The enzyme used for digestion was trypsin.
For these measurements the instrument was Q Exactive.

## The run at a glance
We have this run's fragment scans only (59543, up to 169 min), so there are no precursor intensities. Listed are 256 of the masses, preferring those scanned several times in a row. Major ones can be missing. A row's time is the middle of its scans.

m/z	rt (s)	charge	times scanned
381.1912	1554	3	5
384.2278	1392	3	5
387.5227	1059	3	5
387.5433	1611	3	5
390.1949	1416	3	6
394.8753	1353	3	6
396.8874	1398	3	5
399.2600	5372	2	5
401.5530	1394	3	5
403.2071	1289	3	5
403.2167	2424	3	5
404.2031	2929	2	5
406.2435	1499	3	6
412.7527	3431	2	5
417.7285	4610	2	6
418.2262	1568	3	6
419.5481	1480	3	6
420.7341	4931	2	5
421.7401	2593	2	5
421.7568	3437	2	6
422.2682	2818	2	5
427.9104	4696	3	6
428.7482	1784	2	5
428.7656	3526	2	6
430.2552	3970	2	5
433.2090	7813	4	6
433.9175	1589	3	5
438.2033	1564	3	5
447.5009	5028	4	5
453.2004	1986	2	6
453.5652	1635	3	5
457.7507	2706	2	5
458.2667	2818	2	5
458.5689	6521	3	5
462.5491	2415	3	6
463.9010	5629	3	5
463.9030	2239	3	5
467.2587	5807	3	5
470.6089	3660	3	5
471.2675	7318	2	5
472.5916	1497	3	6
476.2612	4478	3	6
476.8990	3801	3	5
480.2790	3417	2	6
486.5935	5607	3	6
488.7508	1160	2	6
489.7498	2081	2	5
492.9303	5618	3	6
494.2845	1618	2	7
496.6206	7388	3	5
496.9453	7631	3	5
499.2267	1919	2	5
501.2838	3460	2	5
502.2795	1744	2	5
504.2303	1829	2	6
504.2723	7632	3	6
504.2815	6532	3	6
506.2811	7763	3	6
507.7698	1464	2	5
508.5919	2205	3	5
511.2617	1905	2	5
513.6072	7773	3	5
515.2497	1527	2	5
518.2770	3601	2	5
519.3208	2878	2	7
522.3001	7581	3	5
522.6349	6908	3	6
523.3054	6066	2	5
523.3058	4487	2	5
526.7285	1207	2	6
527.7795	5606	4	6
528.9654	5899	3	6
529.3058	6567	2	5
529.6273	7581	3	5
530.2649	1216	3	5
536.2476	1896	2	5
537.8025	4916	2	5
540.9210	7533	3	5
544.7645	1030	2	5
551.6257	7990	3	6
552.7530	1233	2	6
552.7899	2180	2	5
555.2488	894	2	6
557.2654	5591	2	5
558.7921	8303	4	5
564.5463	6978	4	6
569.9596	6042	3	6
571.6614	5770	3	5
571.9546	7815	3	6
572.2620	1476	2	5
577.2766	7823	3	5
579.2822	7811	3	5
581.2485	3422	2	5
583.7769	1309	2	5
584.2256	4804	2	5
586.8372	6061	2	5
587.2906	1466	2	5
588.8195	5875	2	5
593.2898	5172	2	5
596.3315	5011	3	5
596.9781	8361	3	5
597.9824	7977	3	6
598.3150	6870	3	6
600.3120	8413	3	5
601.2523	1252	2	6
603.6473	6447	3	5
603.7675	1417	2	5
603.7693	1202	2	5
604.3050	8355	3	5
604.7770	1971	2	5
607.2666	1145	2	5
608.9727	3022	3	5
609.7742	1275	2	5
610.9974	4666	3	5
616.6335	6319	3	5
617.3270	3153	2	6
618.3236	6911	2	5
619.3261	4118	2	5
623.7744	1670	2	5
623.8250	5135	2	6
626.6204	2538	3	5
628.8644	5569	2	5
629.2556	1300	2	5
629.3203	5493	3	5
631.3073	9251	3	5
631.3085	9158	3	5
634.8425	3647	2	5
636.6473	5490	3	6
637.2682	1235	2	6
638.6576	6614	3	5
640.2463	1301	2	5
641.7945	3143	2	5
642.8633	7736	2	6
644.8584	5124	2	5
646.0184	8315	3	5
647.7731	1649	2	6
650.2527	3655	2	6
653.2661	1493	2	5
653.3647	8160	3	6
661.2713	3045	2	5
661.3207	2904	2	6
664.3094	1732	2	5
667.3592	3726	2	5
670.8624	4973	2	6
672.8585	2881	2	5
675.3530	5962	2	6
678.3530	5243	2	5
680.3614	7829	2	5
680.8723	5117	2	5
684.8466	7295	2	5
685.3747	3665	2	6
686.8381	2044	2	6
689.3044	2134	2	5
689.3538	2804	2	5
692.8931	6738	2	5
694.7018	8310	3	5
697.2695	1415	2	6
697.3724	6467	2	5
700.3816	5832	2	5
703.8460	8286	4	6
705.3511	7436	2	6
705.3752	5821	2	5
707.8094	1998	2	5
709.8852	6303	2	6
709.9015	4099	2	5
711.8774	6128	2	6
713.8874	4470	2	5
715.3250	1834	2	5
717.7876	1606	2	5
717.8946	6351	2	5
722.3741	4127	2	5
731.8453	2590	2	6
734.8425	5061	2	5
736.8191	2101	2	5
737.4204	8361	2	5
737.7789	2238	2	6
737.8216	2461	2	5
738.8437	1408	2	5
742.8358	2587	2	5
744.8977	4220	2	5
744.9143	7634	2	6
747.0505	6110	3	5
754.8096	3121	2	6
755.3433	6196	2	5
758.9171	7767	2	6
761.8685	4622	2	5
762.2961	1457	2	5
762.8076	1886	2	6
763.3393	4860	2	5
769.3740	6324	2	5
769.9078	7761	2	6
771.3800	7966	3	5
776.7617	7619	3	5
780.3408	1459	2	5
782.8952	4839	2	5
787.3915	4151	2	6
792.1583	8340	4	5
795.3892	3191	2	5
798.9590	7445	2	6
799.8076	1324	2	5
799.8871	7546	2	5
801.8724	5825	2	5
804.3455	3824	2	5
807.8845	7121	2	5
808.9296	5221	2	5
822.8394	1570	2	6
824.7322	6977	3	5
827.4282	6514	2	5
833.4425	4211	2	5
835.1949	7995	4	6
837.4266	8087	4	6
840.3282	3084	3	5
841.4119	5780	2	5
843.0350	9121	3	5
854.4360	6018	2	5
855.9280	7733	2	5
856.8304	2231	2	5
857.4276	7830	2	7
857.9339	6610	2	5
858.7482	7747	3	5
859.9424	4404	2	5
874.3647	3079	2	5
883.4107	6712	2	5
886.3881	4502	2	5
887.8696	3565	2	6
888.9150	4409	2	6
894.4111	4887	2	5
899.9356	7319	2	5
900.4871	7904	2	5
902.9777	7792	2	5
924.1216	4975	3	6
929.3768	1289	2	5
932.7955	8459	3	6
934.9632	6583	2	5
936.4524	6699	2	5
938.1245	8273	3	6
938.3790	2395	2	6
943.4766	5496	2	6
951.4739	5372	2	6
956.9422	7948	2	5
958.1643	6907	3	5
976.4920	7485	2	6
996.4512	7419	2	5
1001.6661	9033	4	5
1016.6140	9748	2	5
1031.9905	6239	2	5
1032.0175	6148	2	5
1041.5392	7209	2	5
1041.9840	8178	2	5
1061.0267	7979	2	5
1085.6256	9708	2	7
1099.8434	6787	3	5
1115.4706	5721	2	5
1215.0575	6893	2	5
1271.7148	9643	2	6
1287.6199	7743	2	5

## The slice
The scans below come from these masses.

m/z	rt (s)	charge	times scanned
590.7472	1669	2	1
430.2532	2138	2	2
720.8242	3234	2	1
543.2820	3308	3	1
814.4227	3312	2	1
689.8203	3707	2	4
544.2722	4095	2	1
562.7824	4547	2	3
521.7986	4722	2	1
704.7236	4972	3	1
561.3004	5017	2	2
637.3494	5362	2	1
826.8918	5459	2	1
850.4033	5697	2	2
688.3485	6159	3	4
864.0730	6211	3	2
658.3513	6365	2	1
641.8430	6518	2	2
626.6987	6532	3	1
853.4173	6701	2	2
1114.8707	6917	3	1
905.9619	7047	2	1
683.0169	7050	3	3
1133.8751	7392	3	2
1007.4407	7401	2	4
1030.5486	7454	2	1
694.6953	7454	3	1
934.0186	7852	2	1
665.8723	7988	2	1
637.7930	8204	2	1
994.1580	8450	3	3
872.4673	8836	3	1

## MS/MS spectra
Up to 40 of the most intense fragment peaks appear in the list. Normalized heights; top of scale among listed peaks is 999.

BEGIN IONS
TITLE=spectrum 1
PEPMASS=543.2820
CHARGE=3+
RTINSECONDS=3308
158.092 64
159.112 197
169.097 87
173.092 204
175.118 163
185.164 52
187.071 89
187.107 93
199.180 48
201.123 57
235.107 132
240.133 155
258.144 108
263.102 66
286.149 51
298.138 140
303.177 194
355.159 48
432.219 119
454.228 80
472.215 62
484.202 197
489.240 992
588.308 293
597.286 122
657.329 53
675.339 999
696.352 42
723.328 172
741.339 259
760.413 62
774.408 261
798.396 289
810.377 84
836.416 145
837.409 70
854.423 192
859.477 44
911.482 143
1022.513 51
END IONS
Fragment assignments:
- 175.12: y1 +R
- 303.18: y3 +GA
- 432.22: y4 +E
- 489.24: y5 +G
- 588.31: y6 +V
- 675.34: y7 +S
- 774.41: y8 +V
- 258.14: b2 +EK
- 741.34: b7
- 854.42: b8 +I
- 158.09: y1-NH3
- 286.15: y3-NH3
- 472.22: y5-NH3
- 657.33: y7-H2O
- 240.13: b2-H2O
- 169.10: b3-H2O^2
- 298.14: b6-NH3^2
- 723.33: b7-H2O
- 836.42: b8-H2O
- 1022.51: b10-H2O
- 159.11: internal VS-CO
- 187.07: internal EG
- 187.11: internal VS
- 355.16: internal PAEG
- 484.20: internal PAEGE
- 597.29: internal PAEGEI
Candidate: EKPAEGEIVSVGEGAR
Certainty: very strong

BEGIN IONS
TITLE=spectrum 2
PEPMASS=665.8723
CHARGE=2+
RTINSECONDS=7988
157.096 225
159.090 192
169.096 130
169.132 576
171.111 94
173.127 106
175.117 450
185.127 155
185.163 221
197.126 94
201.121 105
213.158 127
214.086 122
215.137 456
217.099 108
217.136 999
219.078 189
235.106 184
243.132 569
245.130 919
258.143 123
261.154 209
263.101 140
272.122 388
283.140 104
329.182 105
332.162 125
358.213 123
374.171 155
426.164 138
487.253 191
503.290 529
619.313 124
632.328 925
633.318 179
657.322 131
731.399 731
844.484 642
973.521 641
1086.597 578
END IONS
Fragment assignments: none
Candidate: unidentified

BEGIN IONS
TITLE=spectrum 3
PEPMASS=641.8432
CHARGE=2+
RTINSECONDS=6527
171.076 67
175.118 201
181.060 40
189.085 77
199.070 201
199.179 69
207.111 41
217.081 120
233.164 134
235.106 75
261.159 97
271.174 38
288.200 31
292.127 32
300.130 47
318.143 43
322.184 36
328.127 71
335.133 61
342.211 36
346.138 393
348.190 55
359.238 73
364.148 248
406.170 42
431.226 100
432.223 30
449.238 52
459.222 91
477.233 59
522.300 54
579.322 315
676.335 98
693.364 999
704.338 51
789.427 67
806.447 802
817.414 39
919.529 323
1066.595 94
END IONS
Fragment assignments: none
Candidate: no peptide assigned

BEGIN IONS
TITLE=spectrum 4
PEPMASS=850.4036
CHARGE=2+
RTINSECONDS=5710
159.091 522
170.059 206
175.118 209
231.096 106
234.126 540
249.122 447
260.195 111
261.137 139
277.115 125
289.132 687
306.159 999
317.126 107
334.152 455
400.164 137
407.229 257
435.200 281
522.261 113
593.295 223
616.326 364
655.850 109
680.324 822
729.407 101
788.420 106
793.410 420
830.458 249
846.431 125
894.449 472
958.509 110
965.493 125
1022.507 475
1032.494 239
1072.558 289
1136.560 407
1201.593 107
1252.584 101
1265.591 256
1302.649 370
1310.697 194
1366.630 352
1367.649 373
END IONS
Fragment assignments:
- 260.20: y2 +IK
- 407.23: y3 +M(ox)
- 522.26: y4 +D
- 593.30: y5 +A
- 680.32: y6 +S
- 793.41: y7 +I
- 894.45: y8 +T
- 965.49: y9 +A
- 1022.51: y10 +G
- 1136.56: y11 +N
- 1265.59: y12 +E
- 1366.63: y13 +T
- 334.15: b2 +WF
- 435.20: b3 +T
- 616.33: y6-CH4SO
- 729.41: y7-CH4SO
- 830.46: y8-CH4SO
- 958.51: y10-CH4SO
- 1072.56: y11-CH4SO
- 1201.59: y12-CH4SO
- 1302.65: y13-CH4SO
- 306.16: a2
- 231.10: internal TE
- 249.12: internal FT
- 159.09: immonium W
Candidate: WFTENGATISADM(ox)IK
Certainty: very strong

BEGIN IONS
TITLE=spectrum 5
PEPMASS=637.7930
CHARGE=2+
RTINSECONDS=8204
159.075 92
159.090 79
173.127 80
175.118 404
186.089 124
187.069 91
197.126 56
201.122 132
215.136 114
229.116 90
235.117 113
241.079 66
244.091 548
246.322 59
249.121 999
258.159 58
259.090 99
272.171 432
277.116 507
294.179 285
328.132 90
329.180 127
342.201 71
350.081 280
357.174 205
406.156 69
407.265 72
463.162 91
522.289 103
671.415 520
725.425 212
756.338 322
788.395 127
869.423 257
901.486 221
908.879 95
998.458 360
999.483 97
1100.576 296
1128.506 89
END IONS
Fragment assignments:
- 294.18: y2 +FK
- 407.27: y3 +L
- 522.29: y4 +D
- 756.34: y6 +CM
- 869.42: y7 +L
- 998.46: y8 +E
- 277.12: b2 +FE
- 406.16: b3 +E
- 249.12: a2
- 350.08: internal CMD
- 463.16: internal LCMD
Candidate: FEELCMDLFK
Certainty: very strong

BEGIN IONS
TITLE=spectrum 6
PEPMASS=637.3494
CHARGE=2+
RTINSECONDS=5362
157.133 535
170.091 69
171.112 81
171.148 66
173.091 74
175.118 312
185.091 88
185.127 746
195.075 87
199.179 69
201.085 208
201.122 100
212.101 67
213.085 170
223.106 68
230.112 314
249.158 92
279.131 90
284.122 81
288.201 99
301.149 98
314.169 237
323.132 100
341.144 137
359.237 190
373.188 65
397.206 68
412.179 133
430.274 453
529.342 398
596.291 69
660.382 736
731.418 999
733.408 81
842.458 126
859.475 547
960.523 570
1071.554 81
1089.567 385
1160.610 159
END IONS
Fragment assignments:
- 175.12: y1 +R
- 288.20: y2 +L
- 359.24: y3 +A
- 430.27: y4 +A
- 529.34: y5 +V
- 660.38: y6 +M
- 731.42: y7 +A
- 859.48: y8 +Q
- 960.52: y9 +T
- 1089.57: y10 +E
- 1160.61: y11 +A
- 185.13: b2 +LA
- 314.17: b3 +E
- 842.46: y8-NH3
- 1071.55: y10-H2O
- 397.21: b4-H2O
- 157.13: a2
- 171.11: internal VA
- 173.09: internal AE-CO
- 201.09: internal AE
- 212.10: internal TQ-H2O
- 230.11: internal TQ
- 301.15: internal TQA
- 373.19: internal AMVA
Candidate: LAETQAMVAALR
Certainty: very strong

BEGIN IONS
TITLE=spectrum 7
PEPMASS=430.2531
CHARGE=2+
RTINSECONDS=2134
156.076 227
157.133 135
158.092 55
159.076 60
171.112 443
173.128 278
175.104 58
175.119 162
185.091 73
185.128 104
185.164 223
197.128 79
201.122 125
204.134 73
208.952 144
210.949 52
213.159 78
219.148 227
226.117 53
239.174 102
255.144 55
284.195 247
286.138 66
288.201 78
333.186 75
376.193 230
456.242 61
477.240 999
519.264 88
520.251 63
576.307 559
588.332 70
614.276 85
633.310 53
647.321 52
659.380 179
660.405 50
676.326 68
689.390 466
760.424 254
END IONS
Fragment assignments:
- 175.12: y1 +R
- 376.19: y4 +GGS
- 477.24: y5 +T
- 576.31: y6 +V
- 689.39: y7 +L
- 760.42: y8 +A
- 171.11: b2 +VA
- 284.20: b3 +L
- 158.09: y1-NH3
- 157.13: internal AL-CO
- 159.08: internal TG
- 173.13: internal VT-CO
- 185.13: internal AL
- 185.16: internal LV-CO
- 201.12: internal VT
- 213.16: internal LV
Candidate: VALVTGGSR
Certainty: very strong

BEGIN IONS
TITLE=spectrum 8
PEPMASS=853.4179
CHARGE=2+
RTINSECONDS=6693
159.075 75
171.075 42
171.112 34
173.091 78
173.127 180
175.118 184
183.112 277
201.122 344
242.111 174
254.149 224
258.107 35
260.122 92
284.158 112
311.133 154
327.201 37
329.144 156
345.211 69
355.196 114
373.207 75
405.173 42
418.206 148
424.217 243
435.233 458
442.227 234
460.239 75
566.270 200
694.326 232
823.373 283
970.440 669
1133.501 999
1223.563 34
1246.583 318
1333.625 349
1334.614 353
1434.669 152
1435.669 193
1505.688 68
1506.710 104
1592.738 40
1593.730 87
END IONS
Fragment assignments: none
Candidate: unknown

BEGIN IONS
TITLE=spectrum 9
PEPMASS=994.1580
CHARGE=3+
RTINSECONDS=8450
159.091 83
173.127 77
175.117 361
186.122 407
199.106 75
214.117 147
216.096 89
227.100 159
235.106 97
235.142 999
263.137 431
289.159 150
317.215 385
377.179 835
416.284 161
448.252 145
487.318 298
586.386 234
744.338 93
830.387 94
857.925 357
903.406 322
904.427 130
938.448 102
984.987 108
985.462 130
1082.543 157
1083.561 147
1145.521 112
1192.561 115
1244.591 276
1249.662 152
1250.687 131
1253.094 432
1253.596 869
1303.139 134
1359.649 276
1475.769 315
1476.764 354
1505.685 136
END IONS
Fragment assignments:
- 317.22: y3 +GLK
- 416.28: y4 +V
- 487.32: y5 +A
- 586.39: y6 +V
- 1249.66: y12
- 1475.77: y14 +PE
- 1253.09: y25^2
- 1359.65: y27^2 +NV
- 263.14: b2 +YV
- 377.18: b3 +N
- 1505.69: b15
- 1244.59: y25-NH3^2
- 235.14: a2
- 186.12: internal VN-CO
- 199.11: internal PE-CO
- 214.12: internal VN
- 227.10: internal PE
- 235.11: internal SF
- 1253.60: y25^2 M+1
- 1476.76: y14 M+1
Candidate: YVNVGDATTAIGSFSPEFTDNSVVAVGLK, carrying a sodium ion in place of a proton (+21.982 Da) at an undetermined site
Certainty: weak

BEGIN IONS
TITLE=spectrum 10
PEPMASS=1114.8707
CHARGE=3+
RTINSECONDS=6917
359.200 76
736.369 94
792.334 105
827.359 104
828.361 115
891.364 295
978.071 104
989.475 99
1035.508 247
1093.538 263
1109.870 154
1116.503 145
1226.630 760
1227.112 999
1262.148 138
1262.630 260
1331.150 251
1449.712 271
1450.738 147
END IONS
Fragment assignments:
- 359.20: y3 +SPR
- 1035.51: y9
- 736.37: y13^2
- 1226.63: y24^2
- 1262.15: y25^2 +A
- 891.36: b8
- 1093.54: p-CH4SO^3
Candidate: AAEYM(ox)THAPLGSLNSVGGVATEINSVNYVSPR, carrying a sodium ion in place of a proton (+21.982 Da) at an undetermined site
Certainty: weak

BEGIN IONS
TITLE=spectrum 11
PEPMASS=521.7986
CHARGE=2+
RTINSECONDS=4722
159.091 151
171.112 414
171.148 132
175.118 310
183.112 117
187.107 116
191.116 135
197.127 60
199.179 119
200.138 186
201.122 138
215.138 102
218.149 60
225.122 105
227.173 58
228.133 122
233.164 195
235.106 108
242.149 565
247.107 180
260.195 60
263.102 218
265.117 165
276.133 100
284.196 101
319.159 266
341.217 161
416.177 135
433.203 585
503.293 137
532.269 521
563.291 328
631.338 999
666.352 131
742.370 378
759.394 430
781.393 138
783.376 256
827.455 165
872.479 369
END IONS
Fragment assignments:
- 319.16: y3 +GDK
- 433.20: y4 +N
- 532.27: y5 +V
- 631.34: y6 +V
- 759.39: y7 +Q
- 872.48: y8 +L
- 171.11: b2 +GI
- 284.20: b3 +L
- 416.18: y4-NH3
- 742.37: y7-NH3
- 199.18: internal IL-CO
- 200.14: internal QV-CO
- 227.17: internal IL
- 228.13: internal QV
- 242.15: internal LQ
- 341.22: internal LQV
Candidate: GILQVVNGDK
Certainty: very strong

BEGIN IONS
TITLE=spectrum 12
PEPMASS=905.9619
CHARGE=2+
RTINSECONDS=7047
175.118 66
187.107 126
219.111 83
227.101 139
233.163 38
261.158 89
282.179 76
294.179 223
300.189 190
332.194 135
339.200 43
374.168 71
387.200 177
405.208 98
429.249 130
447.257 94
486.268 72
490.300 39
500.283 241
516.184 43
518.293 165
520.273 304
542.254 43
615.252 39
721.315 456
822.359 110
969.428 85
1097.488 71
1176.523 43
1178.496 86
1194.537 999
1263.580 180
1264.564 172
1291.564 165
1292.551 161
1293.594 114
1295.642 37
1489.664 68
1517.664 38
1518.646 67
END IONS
Fragment assignments:
- 721.32: y6
- 822.36: y7 +T
- 969.43: y8 +F
- 1097.49: y10 +GA
- 1194.54: y11 +P
- 1293.59: y12 +V
- 187.11: b2 +SV
- 300.19: b3 +L
- 447.26: b4 +F
- 518.29: b5 +A
- 1176.52: y11-H2O
- 282.18: b3-H2O
- 429.25: b4-H2O
- 500.28: b5-H2O
- 490.30: a5
- 219.11: internal FA
- 233.16: internal LF-CO
- 261.16: internal LF
- 332.19: internal LFA
Candidate: SVLFAVPGAFTPTC(cam)SEK
Certainty: strong

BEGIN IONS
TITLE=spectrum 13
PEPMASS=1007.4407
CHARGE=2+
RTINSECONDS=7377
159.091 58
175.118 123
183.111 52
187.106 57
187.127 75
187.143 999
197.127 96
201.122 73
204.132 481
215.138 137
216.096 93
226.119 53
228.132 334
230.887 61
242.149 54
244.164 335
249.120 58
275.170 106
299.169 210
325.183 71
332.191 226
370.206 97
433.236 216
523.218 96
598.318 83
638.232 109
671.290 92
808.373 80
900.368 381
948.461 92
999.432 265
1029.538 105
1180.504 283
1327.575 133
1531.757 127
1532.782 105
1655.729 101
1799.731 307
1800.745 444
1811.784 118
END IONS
Fragment assignments:
- 204.13: y2 +GK
- 275.17: y3 +A
- 332.19: y4 +G
- 433.24: y5 +T
- 671.29: y7 +SE(na)
- 1180.50: y11
- 1327.58: y12 +F
- 1799.73: y18
- 900.37: y18^2
- 215.14: b2 +TI
- 187.11: y2-NH3
- 197.13: b2-H2O
- 187.14: a2
- 244.16: a3
- 216.10: internal NT
- 228.13: internal IGG
- 249.12: internal TF
- 1800.75: y18 M+1
Candidate: TIGGGDDAFNTFFSETGAGK with a sodium ion in place of a proton (+21.982 Da); the site is not settled
Certainty: weak

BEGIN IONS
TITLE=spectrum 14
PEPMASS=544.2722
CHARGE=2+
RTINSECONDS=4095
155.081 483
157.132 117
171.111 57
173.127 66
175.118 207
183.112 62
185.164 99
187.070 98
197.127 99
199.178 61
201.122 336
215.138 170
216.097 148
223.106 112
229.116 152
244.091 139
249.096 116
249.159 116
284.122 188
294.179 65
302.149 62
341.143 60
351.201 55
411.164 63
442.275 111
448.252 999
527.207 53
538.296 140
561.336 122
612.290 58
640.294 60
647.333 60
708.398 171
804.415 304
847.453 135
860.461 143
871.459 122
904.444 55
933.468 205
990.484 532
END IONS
Fragment assignments:
- 294.18: y2 +FK
- 351.20: y3 +G
- 448.25: y4 +P
- 561.34: y5 +L
- 804.42: y8 +GGE
- 933.47: y9 +E
- 990.48: y10 +G
- 155.08: b2 +PG
- 284.12: b3 +E
- 341.14: b4 +G
- 527.21: b6 +GE
- 640.29: b7 +L
- 187.07: internal GE
- 244.09: internal GEG
- 302.15: internal PGF
Candidate: PGEGGELPGFK
Certainty: very strong

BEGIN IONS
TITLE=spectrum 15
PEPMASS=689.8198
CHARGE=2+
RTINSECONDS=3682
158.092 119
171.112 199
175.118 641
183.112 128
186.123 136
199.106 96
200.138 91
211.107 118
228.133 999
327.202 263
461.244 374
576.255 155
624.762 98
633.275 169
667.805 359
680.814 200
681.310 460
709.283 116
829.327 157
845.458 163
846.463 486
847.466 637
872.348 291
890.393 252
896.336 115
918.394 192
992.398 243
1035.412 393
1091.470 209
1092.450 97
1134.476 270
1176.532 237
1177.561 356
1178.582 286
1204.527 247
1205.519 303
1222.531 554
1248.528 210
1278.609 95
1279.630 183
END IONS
Fragment assignments:
- 175.12: y1 +R
- 461.24: y5
- 576.26: y10^2
- 633.28: y11^2 +N
- 228.13: b2 +IN
- 327.20: b3 +V
- 918.39: b7
- 1204.53: b11
- 158.09: y1-NH3
- 709.28: y7-NH3
- 872.35: y8-NH3
- 1035.41: y9-NH3
- 1134.48: y10-NH3
- 1248.53: y11-NH3
- 624.76: y11-NH3^2
- 211.11: b2-NH3
- 200.14: a2
- 890.39: a7
- 1176.53: a11
- 680.81: p-H2O^2
- 681.31: p-NH3^2
Candidate: INVYYNEATGGR, carrying a sodium ion in place of a proton (+21.982 Da) at an undetermined site
Certainty: weak

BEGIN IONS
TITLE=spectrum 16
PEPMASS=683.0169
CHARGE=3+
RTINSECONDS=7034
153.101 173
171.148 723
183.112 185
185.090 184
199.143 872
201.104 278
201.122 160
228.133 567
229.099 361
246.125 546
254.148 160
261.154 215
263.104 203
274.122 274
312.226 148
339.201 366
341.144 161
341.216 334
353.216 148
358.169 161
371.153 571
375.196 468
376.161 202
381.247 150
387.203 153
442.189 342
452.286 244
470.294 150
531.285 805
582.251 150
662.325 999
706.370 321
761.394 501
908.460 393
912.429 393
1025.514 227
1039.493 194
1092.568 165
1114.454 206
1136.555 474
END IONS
Fragment assignments:
- 261.15: y2 +NK
- 375.20: y3 +N
- 531.29: y5 +GV
- 662.33: y6 +M
- 761.39: y7 +V
- 908.46: y8 +F
- 1039.49: y9 +M
- 1136.56: y10 +P
- 199.14: b2 +VV
- 312.23: b3 +I
- 470.29: b5 +SA
- 358.17: y3-NH3
- 381.25: b4-H2O
- 452.29: b5-H2O
- 171.15: a2
- 183.11: internal IS-H2O
- 185.09: internal PS
- 201.10: internal PM-CO
- 201.12: internal IS
- 229.10: internal PM
- 371.15: internal PSAD
- 387.20: internal VMGV
- 442.19: internal PSADA
Candidate: VVISAPSADAPMFVMGVNNK
Certainty: very strong

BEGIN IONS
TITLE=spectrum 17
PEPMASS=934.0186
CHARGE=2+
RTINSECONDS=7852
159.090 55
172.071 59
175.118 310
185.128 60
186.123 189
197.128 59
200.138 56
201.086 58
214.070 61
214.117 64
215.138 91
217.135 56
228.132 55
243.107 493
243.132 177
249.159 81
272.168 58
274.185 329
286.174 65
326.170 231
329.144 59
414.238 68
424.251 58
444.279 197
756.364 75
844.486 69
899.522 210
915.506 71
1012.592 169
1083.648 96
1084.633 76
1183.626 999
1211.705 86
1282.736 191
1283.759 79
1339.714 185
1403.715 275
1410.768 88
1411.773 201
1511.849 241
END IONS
Fragment assignments:
- 175.12: y1 +R
- 274.19: y2 +V
- 899.52: y8
- 1083.65: y10 +AL
- 1211.71: y11 +Q
- 1282.74: y12 +A
- 1511.85: y14 +TQ
- 172.07: b2 +NG
- 243.11: b3 +A
- 286.17: internal AIT
Candidate: NGAITQAQALGLQVLDVR
Certainty: very strong

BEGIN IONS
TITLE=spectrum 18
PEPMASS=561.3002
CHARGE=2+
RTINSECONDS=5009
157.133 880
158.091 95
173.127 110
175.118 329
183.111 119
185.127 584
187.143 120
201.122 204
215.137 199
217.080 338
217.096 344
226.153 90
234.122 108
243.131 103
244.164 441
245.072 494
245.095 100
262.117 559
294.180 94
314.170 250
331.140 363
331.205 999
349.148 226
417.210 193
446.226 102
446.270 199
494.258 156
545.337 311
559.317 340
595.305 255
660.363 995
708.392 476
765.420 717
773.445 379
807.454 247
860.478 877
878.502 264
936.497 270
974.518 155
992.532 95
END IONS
Fragment assignments:
- 175.12: y1 +R
- 559.32: y5
- 660.36: y6 +T
- 773.45: y7 +L
- 860.48: y8 +S
- 974.52: y9 +N
- 262.12: b2 +FN
- 349.15: b3 +S
- 158.09: y1-NH3
- 331.14: b3-H2O
- 234.12: a2
Candidate: FNSLTVDGIR
Certainty: very strong

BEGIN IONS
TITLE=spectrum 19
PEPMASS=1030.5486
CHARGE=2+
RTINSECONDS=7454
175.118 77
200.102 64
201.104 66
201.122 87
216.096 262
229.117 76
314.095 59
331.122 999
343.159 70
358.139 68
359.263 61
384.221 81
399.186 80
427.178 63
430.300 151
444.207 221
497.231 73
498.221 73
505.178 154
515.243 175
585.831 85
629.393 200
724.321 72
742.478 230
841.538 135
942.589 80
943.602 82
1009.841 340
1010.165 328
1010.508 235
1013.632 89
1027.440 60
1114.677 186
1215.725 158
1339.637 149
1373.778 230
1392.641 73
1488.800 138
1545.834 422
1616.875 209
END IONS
Fragment assignments:
- 359.26: y3 +IVK
- 430.30: y4 +A
- 629.39: y6 +AQ
- 742.48: y7 +L
- 841.54: y8 +V
- 942.59: y9 +T
- 1013.63: y10 +A
- 1114.68: y11 +T
- 1215.73: y12 +T
- 1373.78: y14 +GT
- 1545.83: y16 +GD
- 1616.88: y17 +A
- 216.10: b2 +TN
- 331.12: b3 +D
- 444.21: b4 +L
- 515.24: b5 +A
- 314.10: b3-NH3
- 427.18: b4-NH3
- 497.23: b5-H2O
- 498.22: b5-NH3
- 200.10: internal AQ
- 201.12: internal TV
- 229.12: internal DL
- 343.16: internal NDL
- 384.22: internal LAQA
Candidate: TNDLAGDGTTTATVLAQAIVK
Certainty: very strong

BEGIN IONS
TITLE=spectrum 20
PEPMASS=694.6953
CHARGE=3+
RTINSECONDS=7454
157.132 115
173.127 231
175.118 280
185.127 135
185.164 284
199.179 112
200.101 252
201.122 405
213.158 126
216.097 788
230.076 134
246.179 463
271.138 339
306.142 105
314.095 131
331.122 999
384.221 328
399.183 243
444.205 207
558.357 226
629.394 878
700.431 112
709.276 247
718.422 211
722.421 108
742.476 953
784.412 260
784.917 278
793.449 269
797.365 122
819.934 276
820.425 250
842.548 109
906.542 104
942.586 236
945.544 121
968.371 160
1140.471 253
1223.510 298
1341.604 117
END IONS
Against scan 19, the neutral mass is about 21.98 Da heavier. Recurring here: that scan's b2, b3, b4, y6, y7 and y9.
Fragment assignments:
- 246.18: y2 +VK
- 558.36: y5 +QAI
- 629.39: y6 +A
- 742.48: y7 +L
- 942.59: y9 +TV
- 784.41: y16^2
- 819.93: y17^2 +A
- 216.10: b2 +TN
- 331.12: b3 +D
- 444.21: b4 +L
- 709.28: b7 +AGD(na)
- 1140.47: b12
- 314.10: b3-NH3
- 1223.51: b13-H2O
- 157.13: internal LA-CO
- 173.13: internal TV-CO
- 185.13: internal LA
- 185.16: internal VL-CO
- 200.10: internal AQ
- 201.12: internal TV
- 213.16: internal VL
- 230.08: internal ND
- 271.14: internal AQA
- 384.22: internal LAQA
- 784.92: y16^2 M+1
Candidate: TNDLAGDGTTTATVLAQAIVK + a sodium ion in place of a proton (+21.982 Da) (site open)
Certainty: strong

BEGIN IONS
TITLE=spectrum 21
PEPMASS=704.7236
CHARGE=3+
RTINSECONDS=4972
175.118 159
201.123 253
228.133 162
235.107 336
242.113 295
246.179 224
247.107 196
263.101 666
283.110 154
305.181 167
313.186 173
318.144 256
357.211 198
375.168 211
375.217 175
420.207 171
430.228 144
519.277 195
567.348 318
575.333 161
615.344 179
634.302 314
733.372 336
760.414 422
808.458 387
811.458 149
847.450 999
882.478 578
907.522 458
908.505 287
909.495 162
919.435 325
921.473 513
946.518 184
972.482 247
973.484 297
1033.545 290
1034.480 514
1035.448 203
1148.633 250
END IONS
Fragment assignments:
- 246.18: y2 +VK
- 375.22: y3 +E
- 575.33: y5 +TV
- 760.41: y7 +GQ
- 847.45: y8 +S
- 946.52: y9 +V
- 1033.55: y10 +S
- 567.35: b5
- 808.46: b8 +PSG
- 907.52: b9 +V
- 357.21: y3-H2O
- 1148.63: b12-H2O
- 242.11: internal PSG
Candidate: KPVELPSGVTASVSGQTVEVK
Certainty: very strong

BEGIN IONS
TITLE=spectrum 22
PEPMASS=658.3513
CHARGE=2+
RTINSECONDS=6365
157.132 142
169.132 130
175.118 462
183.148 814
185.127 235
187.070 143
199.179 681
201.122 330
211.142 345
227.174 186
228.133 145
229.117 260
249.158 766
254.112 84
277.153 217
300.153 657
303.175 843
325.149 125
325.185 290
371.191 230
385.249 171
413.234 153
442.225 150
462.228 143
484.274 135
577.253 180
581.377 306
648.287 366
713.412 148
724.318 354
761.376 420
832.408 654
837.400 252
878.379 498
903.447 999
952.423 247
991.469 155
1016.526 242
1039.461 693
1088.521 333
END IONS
Fragment assignments:
- 175.12: y1 +R
- 303.18: y2 +Q
- 648.29: y5 +TED
- 761.38: y6 +L
- 832.41: y7 +A
- 903.45: y8 +A
- 1016.53: y9 +I
- 187.07: b2 +AD
- 300.15: b3 +I
- 413.23: b4 +I
- 484.27: b5 +A
Candidate: ADIIAALTEDQR
Certainty: strong

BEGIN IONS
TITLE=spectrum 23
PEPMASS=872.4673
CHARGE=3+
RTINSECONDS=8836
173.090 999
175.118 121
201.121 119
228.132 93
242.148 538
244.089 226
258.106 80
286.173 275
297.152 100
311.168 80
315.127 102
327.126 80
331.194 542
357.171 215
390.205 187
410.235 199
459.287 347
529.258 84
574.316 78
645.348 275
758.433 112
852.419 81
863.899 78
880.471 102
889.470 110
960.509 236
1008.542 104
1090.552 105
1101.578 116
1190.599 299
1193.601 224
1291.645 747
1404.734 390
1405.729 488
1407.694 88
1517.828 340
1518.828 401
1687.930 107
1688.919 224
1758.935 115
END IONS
Fragment assignments:
- 331.19: y3 +PSK
- 459.29: y4 +K
- 574.32: y5 +D
- 645.35: y6 +A
- 758.43: y7 +I
- 889.47: y8 +M
- 960.51: y9 +A
- 1190.60: y11 +TE
- 1291.65: y12 +T
- 1404.73: y13 +I
- 1517.83: y14 +L
- 1687.93: y16 +GL
- 1758.94: y17 +A
- 1008.54: y20^2 +ASV
- 1101.58: y22^2 +DA
- 173.09: b2 +TA
- 286.17: b3 +L
- 529.26: b5 +QD
- 228.13: internal VAG
- 242.15: internal LQ
- 244.09: internal QD
- 258.11: internal DAA
- 315.13: internal QDA
- 357.17: internal LQD
- 1405.73: y13 M+1
- 1518.83: y14 M+1
Candidate: TALQDAASVAGLLITTEAMIADKPSK
Certainty: very strong

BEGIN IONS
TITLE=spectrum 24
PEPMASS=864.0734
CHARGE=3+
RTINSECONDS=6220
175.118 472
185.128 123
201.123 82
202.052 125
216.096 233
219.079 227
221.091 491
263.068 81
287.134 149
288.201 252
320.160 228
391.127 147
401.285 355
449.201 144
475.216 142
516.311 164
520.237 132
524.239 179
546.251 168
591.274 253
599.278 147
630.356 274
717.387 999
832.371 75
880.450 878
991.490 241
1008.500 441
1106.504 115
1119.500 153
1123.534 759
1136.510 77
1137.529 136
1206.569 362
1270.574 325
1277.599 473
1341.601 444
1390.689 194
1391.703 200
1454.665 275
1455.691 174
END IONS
Fragment assignments:
- 175.12: y1 +R
- 288.20: y2 +L
- 401.29: y3 +L
- 516.31: y4 +D
- 630.36: y5 +N
- 717.39: y6 +S
- 880.45: y7 +Y
- 1008.50: y8 +Q
- 1123.53: y9 +D
- 1270.57: y10 +M(ox)
- 1341.60: y11 +A
- 221.09: b2 +YG
- 320.16: b3 +V
- 449.20: b4 +E
- 520.24: b5 +A
- 591.27: b6 +A
- 1136.51: b12
- 991.49: y8-NH3
- 1106.50: y9-NH3
- 1206.57: y10-CH4SO
- 1277.60: y11-CH4SO
- 1390.69: y12-CH4SO
- 832.37: b9-H2O
- 1119.50: b12-NH3
- 185.13: internal AL
- 216.10: internal NT
- 219.08: internal AM(ox)
- 263.07: internal M(ox)D
- 287.13: internal TAN
- 391.13: internal M(ox)DQ
- 1391.70: y12-CH4SO M+1
Candidate: YGVEAASTANTALAM(ox)DQYSNDLLR
Certainty: very strong

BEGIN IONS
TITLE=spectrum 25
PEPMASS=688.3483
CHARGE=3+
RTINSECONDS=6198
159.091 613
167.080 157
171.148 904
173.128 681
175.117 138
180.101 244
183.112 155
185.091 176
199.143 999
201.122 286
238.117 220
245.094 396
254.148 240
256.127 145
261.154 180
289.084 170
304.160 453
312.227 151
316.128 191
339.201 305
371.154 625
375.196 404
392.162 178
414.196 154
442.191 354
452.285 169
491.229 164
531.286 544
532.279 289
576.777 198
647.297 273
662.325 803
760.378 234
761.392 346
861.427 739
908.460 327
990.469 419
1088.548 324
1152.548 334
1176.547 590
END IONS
Against scan 16, this peptide measures about 15.99 Da heavier. The peaks in common include that scan's b2, b3, y2, y3, y5, y6, y7 and y8. Moved by the same mass: that scan's y10 to 1152.55.
Fragment assignments:
- 261.15: y2 +NK
- 375.20: y3 +N
- 531.29: y5 +GV
- 662.33: y6 +M
- 761.39: y7 +V
- 908.46: y8 +F
- 1152.55: y10 +PM(ox)
- 576.78: y10^2
- 199.14: b2 +VV
- 312.23: b3 +I
- 1088.55: y10-CH4SO
- 452.29: b5-H2O
- 171.15: a2
- 238.12: internal SAP-H2O
- 256.13: internal SAP
- 316.13: internal APM(ox)
- 371.15: internal PSAD
- 392.16: internal PM(ox)F
- 442.19: internal PSADA
- 491.23: internal PM(ox)FV
Candidate: VVISAPSADAPM(ox)FVMGVNNK
Certainty: strong

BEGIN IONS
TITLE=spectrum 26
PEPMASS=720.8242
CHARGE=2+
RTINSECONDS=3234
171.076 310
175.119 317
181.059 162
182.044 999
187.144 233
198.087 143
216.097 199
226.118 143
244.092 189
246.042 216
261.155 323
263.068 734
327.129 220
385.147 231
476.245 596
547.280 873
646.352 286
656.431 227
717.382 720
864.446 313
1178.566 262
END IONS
Fragment assignments:
- 261.16: y2 +NK
- 476.25: y4 +SQ
- 547.28: y5 +A
- 646.35: y6 +V
- 717.38: y7 +A
- 864.45: y8 +F
- 1178.57: y11 +QDA
- 263.07: b2 +DM(ox)
- 327.13: b3-CH4SO
- 198.09: internal SQ-H2O
- 216.10: internal SQ
- 244.09: internal QD
Candidate: DM(ox)QDAFAVASQNK
Certainty: very strong

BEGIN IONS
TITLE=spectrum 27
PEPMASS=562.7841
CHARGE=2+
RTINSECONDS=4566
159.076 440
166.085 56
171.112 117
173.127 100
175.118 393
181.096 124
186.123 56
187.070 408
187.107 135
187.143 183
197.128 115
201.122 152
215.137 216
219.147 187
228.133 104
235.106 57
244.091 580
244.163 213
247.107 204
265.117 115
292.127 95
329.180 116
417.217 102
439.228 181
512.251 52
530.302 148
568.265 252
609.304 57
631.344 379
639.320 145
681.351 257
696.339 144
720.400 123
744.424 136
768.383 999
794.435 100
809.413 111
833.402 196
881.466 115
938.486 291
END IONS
Fragment assignments:
- 175.12: y1 +R
- 439.23: y3 +TY
- 568.27: y4 +Q(deam)
- 681.35: y5 +L
- 768.38: y6 +S
- 881.47: y7 +L
- 938.49: y8 +G
- 187.07: b2 +DA
- 244.09: b3 +G
- 159.08: a2
- 171.11: internal GL
- 173.13: internal LS-CO
- 201.12: internal LS
- 247.11: internal TY-H2O
- 265.12: internal TY
- 329.18: internal AGLS
Candidate: DAGLSLQ(deam)TYR
Certainty: very strong

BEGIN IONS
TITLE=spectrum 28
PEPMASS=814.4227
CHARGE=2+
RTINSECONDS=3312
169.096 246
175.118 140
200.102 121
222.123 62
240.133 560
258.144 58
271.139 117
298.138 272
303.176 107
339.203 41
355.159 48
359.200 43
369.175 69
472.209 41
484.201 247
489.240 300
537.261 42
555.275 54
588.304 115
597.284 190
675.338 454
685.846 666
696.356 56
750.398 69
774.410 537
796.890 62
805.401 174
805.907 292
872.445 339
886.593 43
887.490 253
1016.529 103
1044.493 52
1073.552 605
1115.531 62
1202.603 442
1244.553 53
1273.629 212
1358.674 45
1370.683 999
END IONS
Same neutral mass as scan 1, in a different charge state and at about the same time. Recurring here: scan 1's b2, y1, y3, y5, y6, y7 and y8.
Fragment assignments:
- 175.12: y1 +R
- 303.18: y3 +GA
- 489.24: y5 +GE
- 588.30: y6 +V
- 675.34: y7 +S
- 774.41: y8 +V
- 887.49: y9 +I
- 1016.53: y10 +E
- 1073.55: y11 +G
- 1202.60: y12 +E
- 1273.63: y13 +A
- 1370.68: y14 +P
- 685.85: y14^2
- 258.14: b2 +EK
- 555.28: b5 +PAE
- 472.21: y5-NH3
- 240.13: b2-H2O
- 537.26: b5-H2O
- 805.91: p-NH3^2
- 169.10: internal PA
- 298.14: internal PAE
- 355.16: internal PAEG
- 484.20: internal PAEGE
- 597.28: internal PAEGEI
Candidate: EKPAEGEIVSVGEGAR
Certainty: strong

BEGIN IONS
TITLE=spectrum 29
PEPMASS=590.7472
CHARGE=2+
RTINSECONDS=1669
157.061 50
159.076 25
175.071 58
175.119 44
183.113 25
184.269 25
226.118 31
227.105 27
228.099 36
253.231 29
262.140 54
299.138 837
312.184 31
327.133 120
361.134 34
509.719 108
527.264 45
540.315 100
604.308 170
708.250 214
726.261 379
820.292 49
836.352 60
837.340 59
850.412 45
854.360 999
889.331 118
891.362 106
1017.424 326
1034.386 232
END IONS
Fragment assignments:
- 262.14: y2 +DK
- 854.36: y8
- 1017.42: y9 +Y
- 327.13: b2 +YY
- 820.29: b7
- 1034.39: b9 +VD
- 836.35: y8-H2O
- 837.34: y8-NH3
- 299.14: a2
Candidate: YYGGNENVDK, carrying a sodium ion in place of a proton (+21.982 Da) at an undetermined site
Certainty: strong

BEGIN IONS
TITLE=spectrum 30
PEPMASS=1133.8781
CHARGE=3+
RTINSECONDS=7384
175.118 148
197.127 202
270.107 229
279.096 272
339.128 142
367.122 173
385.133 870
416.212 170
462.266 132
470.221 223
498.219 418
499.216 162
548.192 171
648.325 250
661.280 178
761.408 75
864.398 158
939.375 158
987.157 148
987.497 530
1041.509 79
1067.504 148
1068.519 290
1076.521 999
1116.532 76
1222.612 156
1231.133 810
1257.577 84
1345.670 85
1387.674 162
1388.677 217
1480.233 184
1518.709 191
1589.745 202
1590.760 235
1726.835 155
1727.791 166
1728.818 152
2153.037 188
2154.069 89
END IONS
Fragment assignments:
- 175.12: y1 +R
- 462.27: y4 +SSI
- 648.33: y6 +GE
- 761.41: y7 +I
- 987.50: y9 +PE
- 1387.67: y13
- 1518.71: y14 +M
- 1589.75: y15 +A
- 1726.84: y16 +H
- 1076.52: y21^2
- 1231.13: y24^2 +PVI
- 279.10: b2 +YD
- 939.38: b8
- 1067.50: y21-H2O^2
- 1222.61: y24-NH3^2
- 197.13: internal PV
- 270.11: internal PGD
- 385.13: internal PGDD
- 498.22: internal PGDDI
- 1388.68: y13 M+1
- 1590.76: y15 M+1
Candidate: YDYPGDDIPVIPGSALHAMNGTQPEIGESSIR
Certainty: strong

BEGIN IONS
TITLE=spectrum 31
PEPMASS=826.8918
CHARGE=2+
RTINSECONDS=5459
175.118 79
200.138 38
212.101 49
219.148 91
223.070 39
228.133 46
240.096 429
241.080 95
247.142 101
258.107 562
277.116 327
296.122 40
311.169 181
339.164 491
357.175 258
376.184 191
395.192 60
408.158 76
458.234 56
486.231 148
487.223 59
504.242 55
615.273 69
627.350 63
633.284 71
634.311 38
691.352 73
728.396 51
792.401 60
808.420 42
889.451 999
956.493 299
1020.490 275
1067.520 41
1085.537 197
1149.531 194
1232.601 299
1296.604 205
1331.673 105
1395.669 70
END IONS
Fragment assignments:
- 175.12: y1 +R
- 691.35: y7
- 792.40: y8 +T
- 889.45: y9 +P
- 1020.49: y10 +M
- 1149.53: y11 +E
- 1296.60: y12 +F
- 1395.67: y13 +V
- 258.11: b2 +EQ
- 357.18: b3 +V
- 504.24: b4 +F
- 633.28: b5 +E
- 627.35: y7-CH4SO
- 728.40: y8-CH4SO
- 956.49: y10-CH4SO
- 1085.54: y11-CH4SO
- 1232.60: y12-CH4SO
- 1331.67: y13-CH4SO
- 240.10: b2-H2O
- 241.08: b2-NH3
- 339.16: b3-H2O
- 486.23: b4-H2O
- 615.27: b5-H2O
- 200.14: internal QV-CO
- 219.15: internal VF-CO
- 228.13: internal QV
- 247.14: internal VF
- 277.12: internal FE
- 376.18: internal VFE
- 408.16: internal FEM
Candidate: EQVFEMPTGGAAIM(ox)R
Certainty: very strong

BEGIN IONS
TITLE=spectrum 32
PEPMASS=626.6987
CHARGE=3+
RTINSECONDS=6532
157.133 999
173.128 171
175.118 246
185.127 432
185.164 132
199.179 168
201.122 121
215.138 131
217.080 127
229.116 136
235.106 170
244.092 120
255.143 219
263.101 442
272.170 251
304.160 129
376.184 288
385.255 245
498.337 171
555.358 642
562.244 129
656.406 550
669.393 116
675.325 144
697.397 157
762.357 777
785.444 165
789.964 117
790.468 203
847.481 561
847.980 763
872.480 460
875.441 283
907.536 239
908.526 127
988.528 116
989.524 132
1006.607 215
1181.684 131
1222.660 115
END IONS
Fragment assignments:
- 175.12: y1 +R
- 272.17: y2 +P
- 385.26: y3 +L
- 498.34: y4 +I
- 555.36: y5 +G
- 656.41: y6 +T
- 785.44: y7 +E
- 872.48: y8 +S
- 1181.68: y11 +PIV
- 669.39: y12^2 +R
- 789.96: y14^2 +QI
- 847.48: y15^2 +D
- 185.13: b2 +AL
- 697.40: b6
- 907.54: b8 +PI
- 1006.61: b9 +V
- 1222.66: b11 +SE
- 255.14: y2-NH3
- 157.13: a2
- 201.12: internal LD-CO
- 217.08: internal SE
- 229.12: internal LD
- 244.09: internal DQ
- 790.47: y14^2 M+1
- 847.98: y15^2 M+1
Candidate: ALDQIRPIVSETGILPR
Certainty: very strong

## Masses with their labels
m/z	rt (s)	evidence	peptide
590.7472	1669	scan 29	YYGGNENVDK and a sodium ion in place of a proton (+21.982 Da), position not fixed by the fragments
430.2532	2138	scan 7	VALVTGGSR
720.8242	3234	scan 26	DM(ox)QDAFAVASQNK
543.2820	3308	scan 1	EKPAEGEIVSVGEGAR
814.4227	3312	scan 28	EKPAEGEIVSVGEGAR
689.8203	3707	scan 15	INVYYNEATGGR and a sodium ion in place of a proton (+21.982 Da), position not fixed by the fragments (only a guess)
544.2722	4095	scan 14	PGEGGELPGFK
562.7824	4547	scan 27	DAGLSLQ(deam)TYR
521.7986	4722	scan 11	GILQVVNGDK
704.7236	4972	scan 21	KPVELPSGVTASVSGQTVEVK
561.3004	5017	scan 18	FNSLTVDGIR
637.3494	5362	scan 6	LAETQAMVAALR
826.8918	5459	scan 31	EQVFEMPTGGAAIM(ox)R
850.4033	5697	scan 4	WFTENGATISADM(ox)IK
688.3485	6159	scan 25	VVISAPSADAPM(ox)FVMGVNNK
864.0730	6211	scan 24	YGVEAASTANTALAM(ox)DQYSNDLLR
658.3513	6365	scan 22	ADIIAALTEDQR
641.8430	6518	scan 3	not assigned
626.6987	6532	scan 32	ALDQIRPIVSETGILPR
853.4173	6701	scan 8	not assigned
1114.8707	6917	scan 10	AAEYM(ox)THAPLGSLNSVGGVATEINSVNYVSPR + a sodium ion in place of a proton (+21.982 Da) (site open) (only a guess)
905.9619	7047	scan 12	SVLFAVPGAFTPTC(cam)SEK
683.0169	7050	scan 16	VVISAPSADAPMFVMGVNNK
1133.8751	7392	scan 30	YDYPGDDIPVIPGSALHAMNGTQPEIGESSIR
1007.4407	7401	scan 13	TIGGGDDAFNTFFSETGAGK + a sodium ion in place of a proton (+21.982 Da) (site open) (only a guess)
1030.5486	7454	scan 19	TNDLAGDGTTTATVLAQAIVK
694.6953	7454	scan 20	TNDLAGDGTTTATVLAQAIVK, carrying a sodium ion in place of a proton (+21.982 Da) at an undetermined site
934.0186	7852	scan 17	NGAITQAQALGLQVLDVR
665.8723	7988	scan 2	not assigned
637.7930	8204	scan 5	FEELCMDLFK
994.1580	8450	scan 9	YVNVGDATTAIGSFSPEFTDNSVVAVGLK and a sodium ion in place of a proton (+21.982 Da), position not fixed by the fragments (only a guess)
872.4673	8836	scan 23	TALQDAASVAGLLITTEAMIADKPSK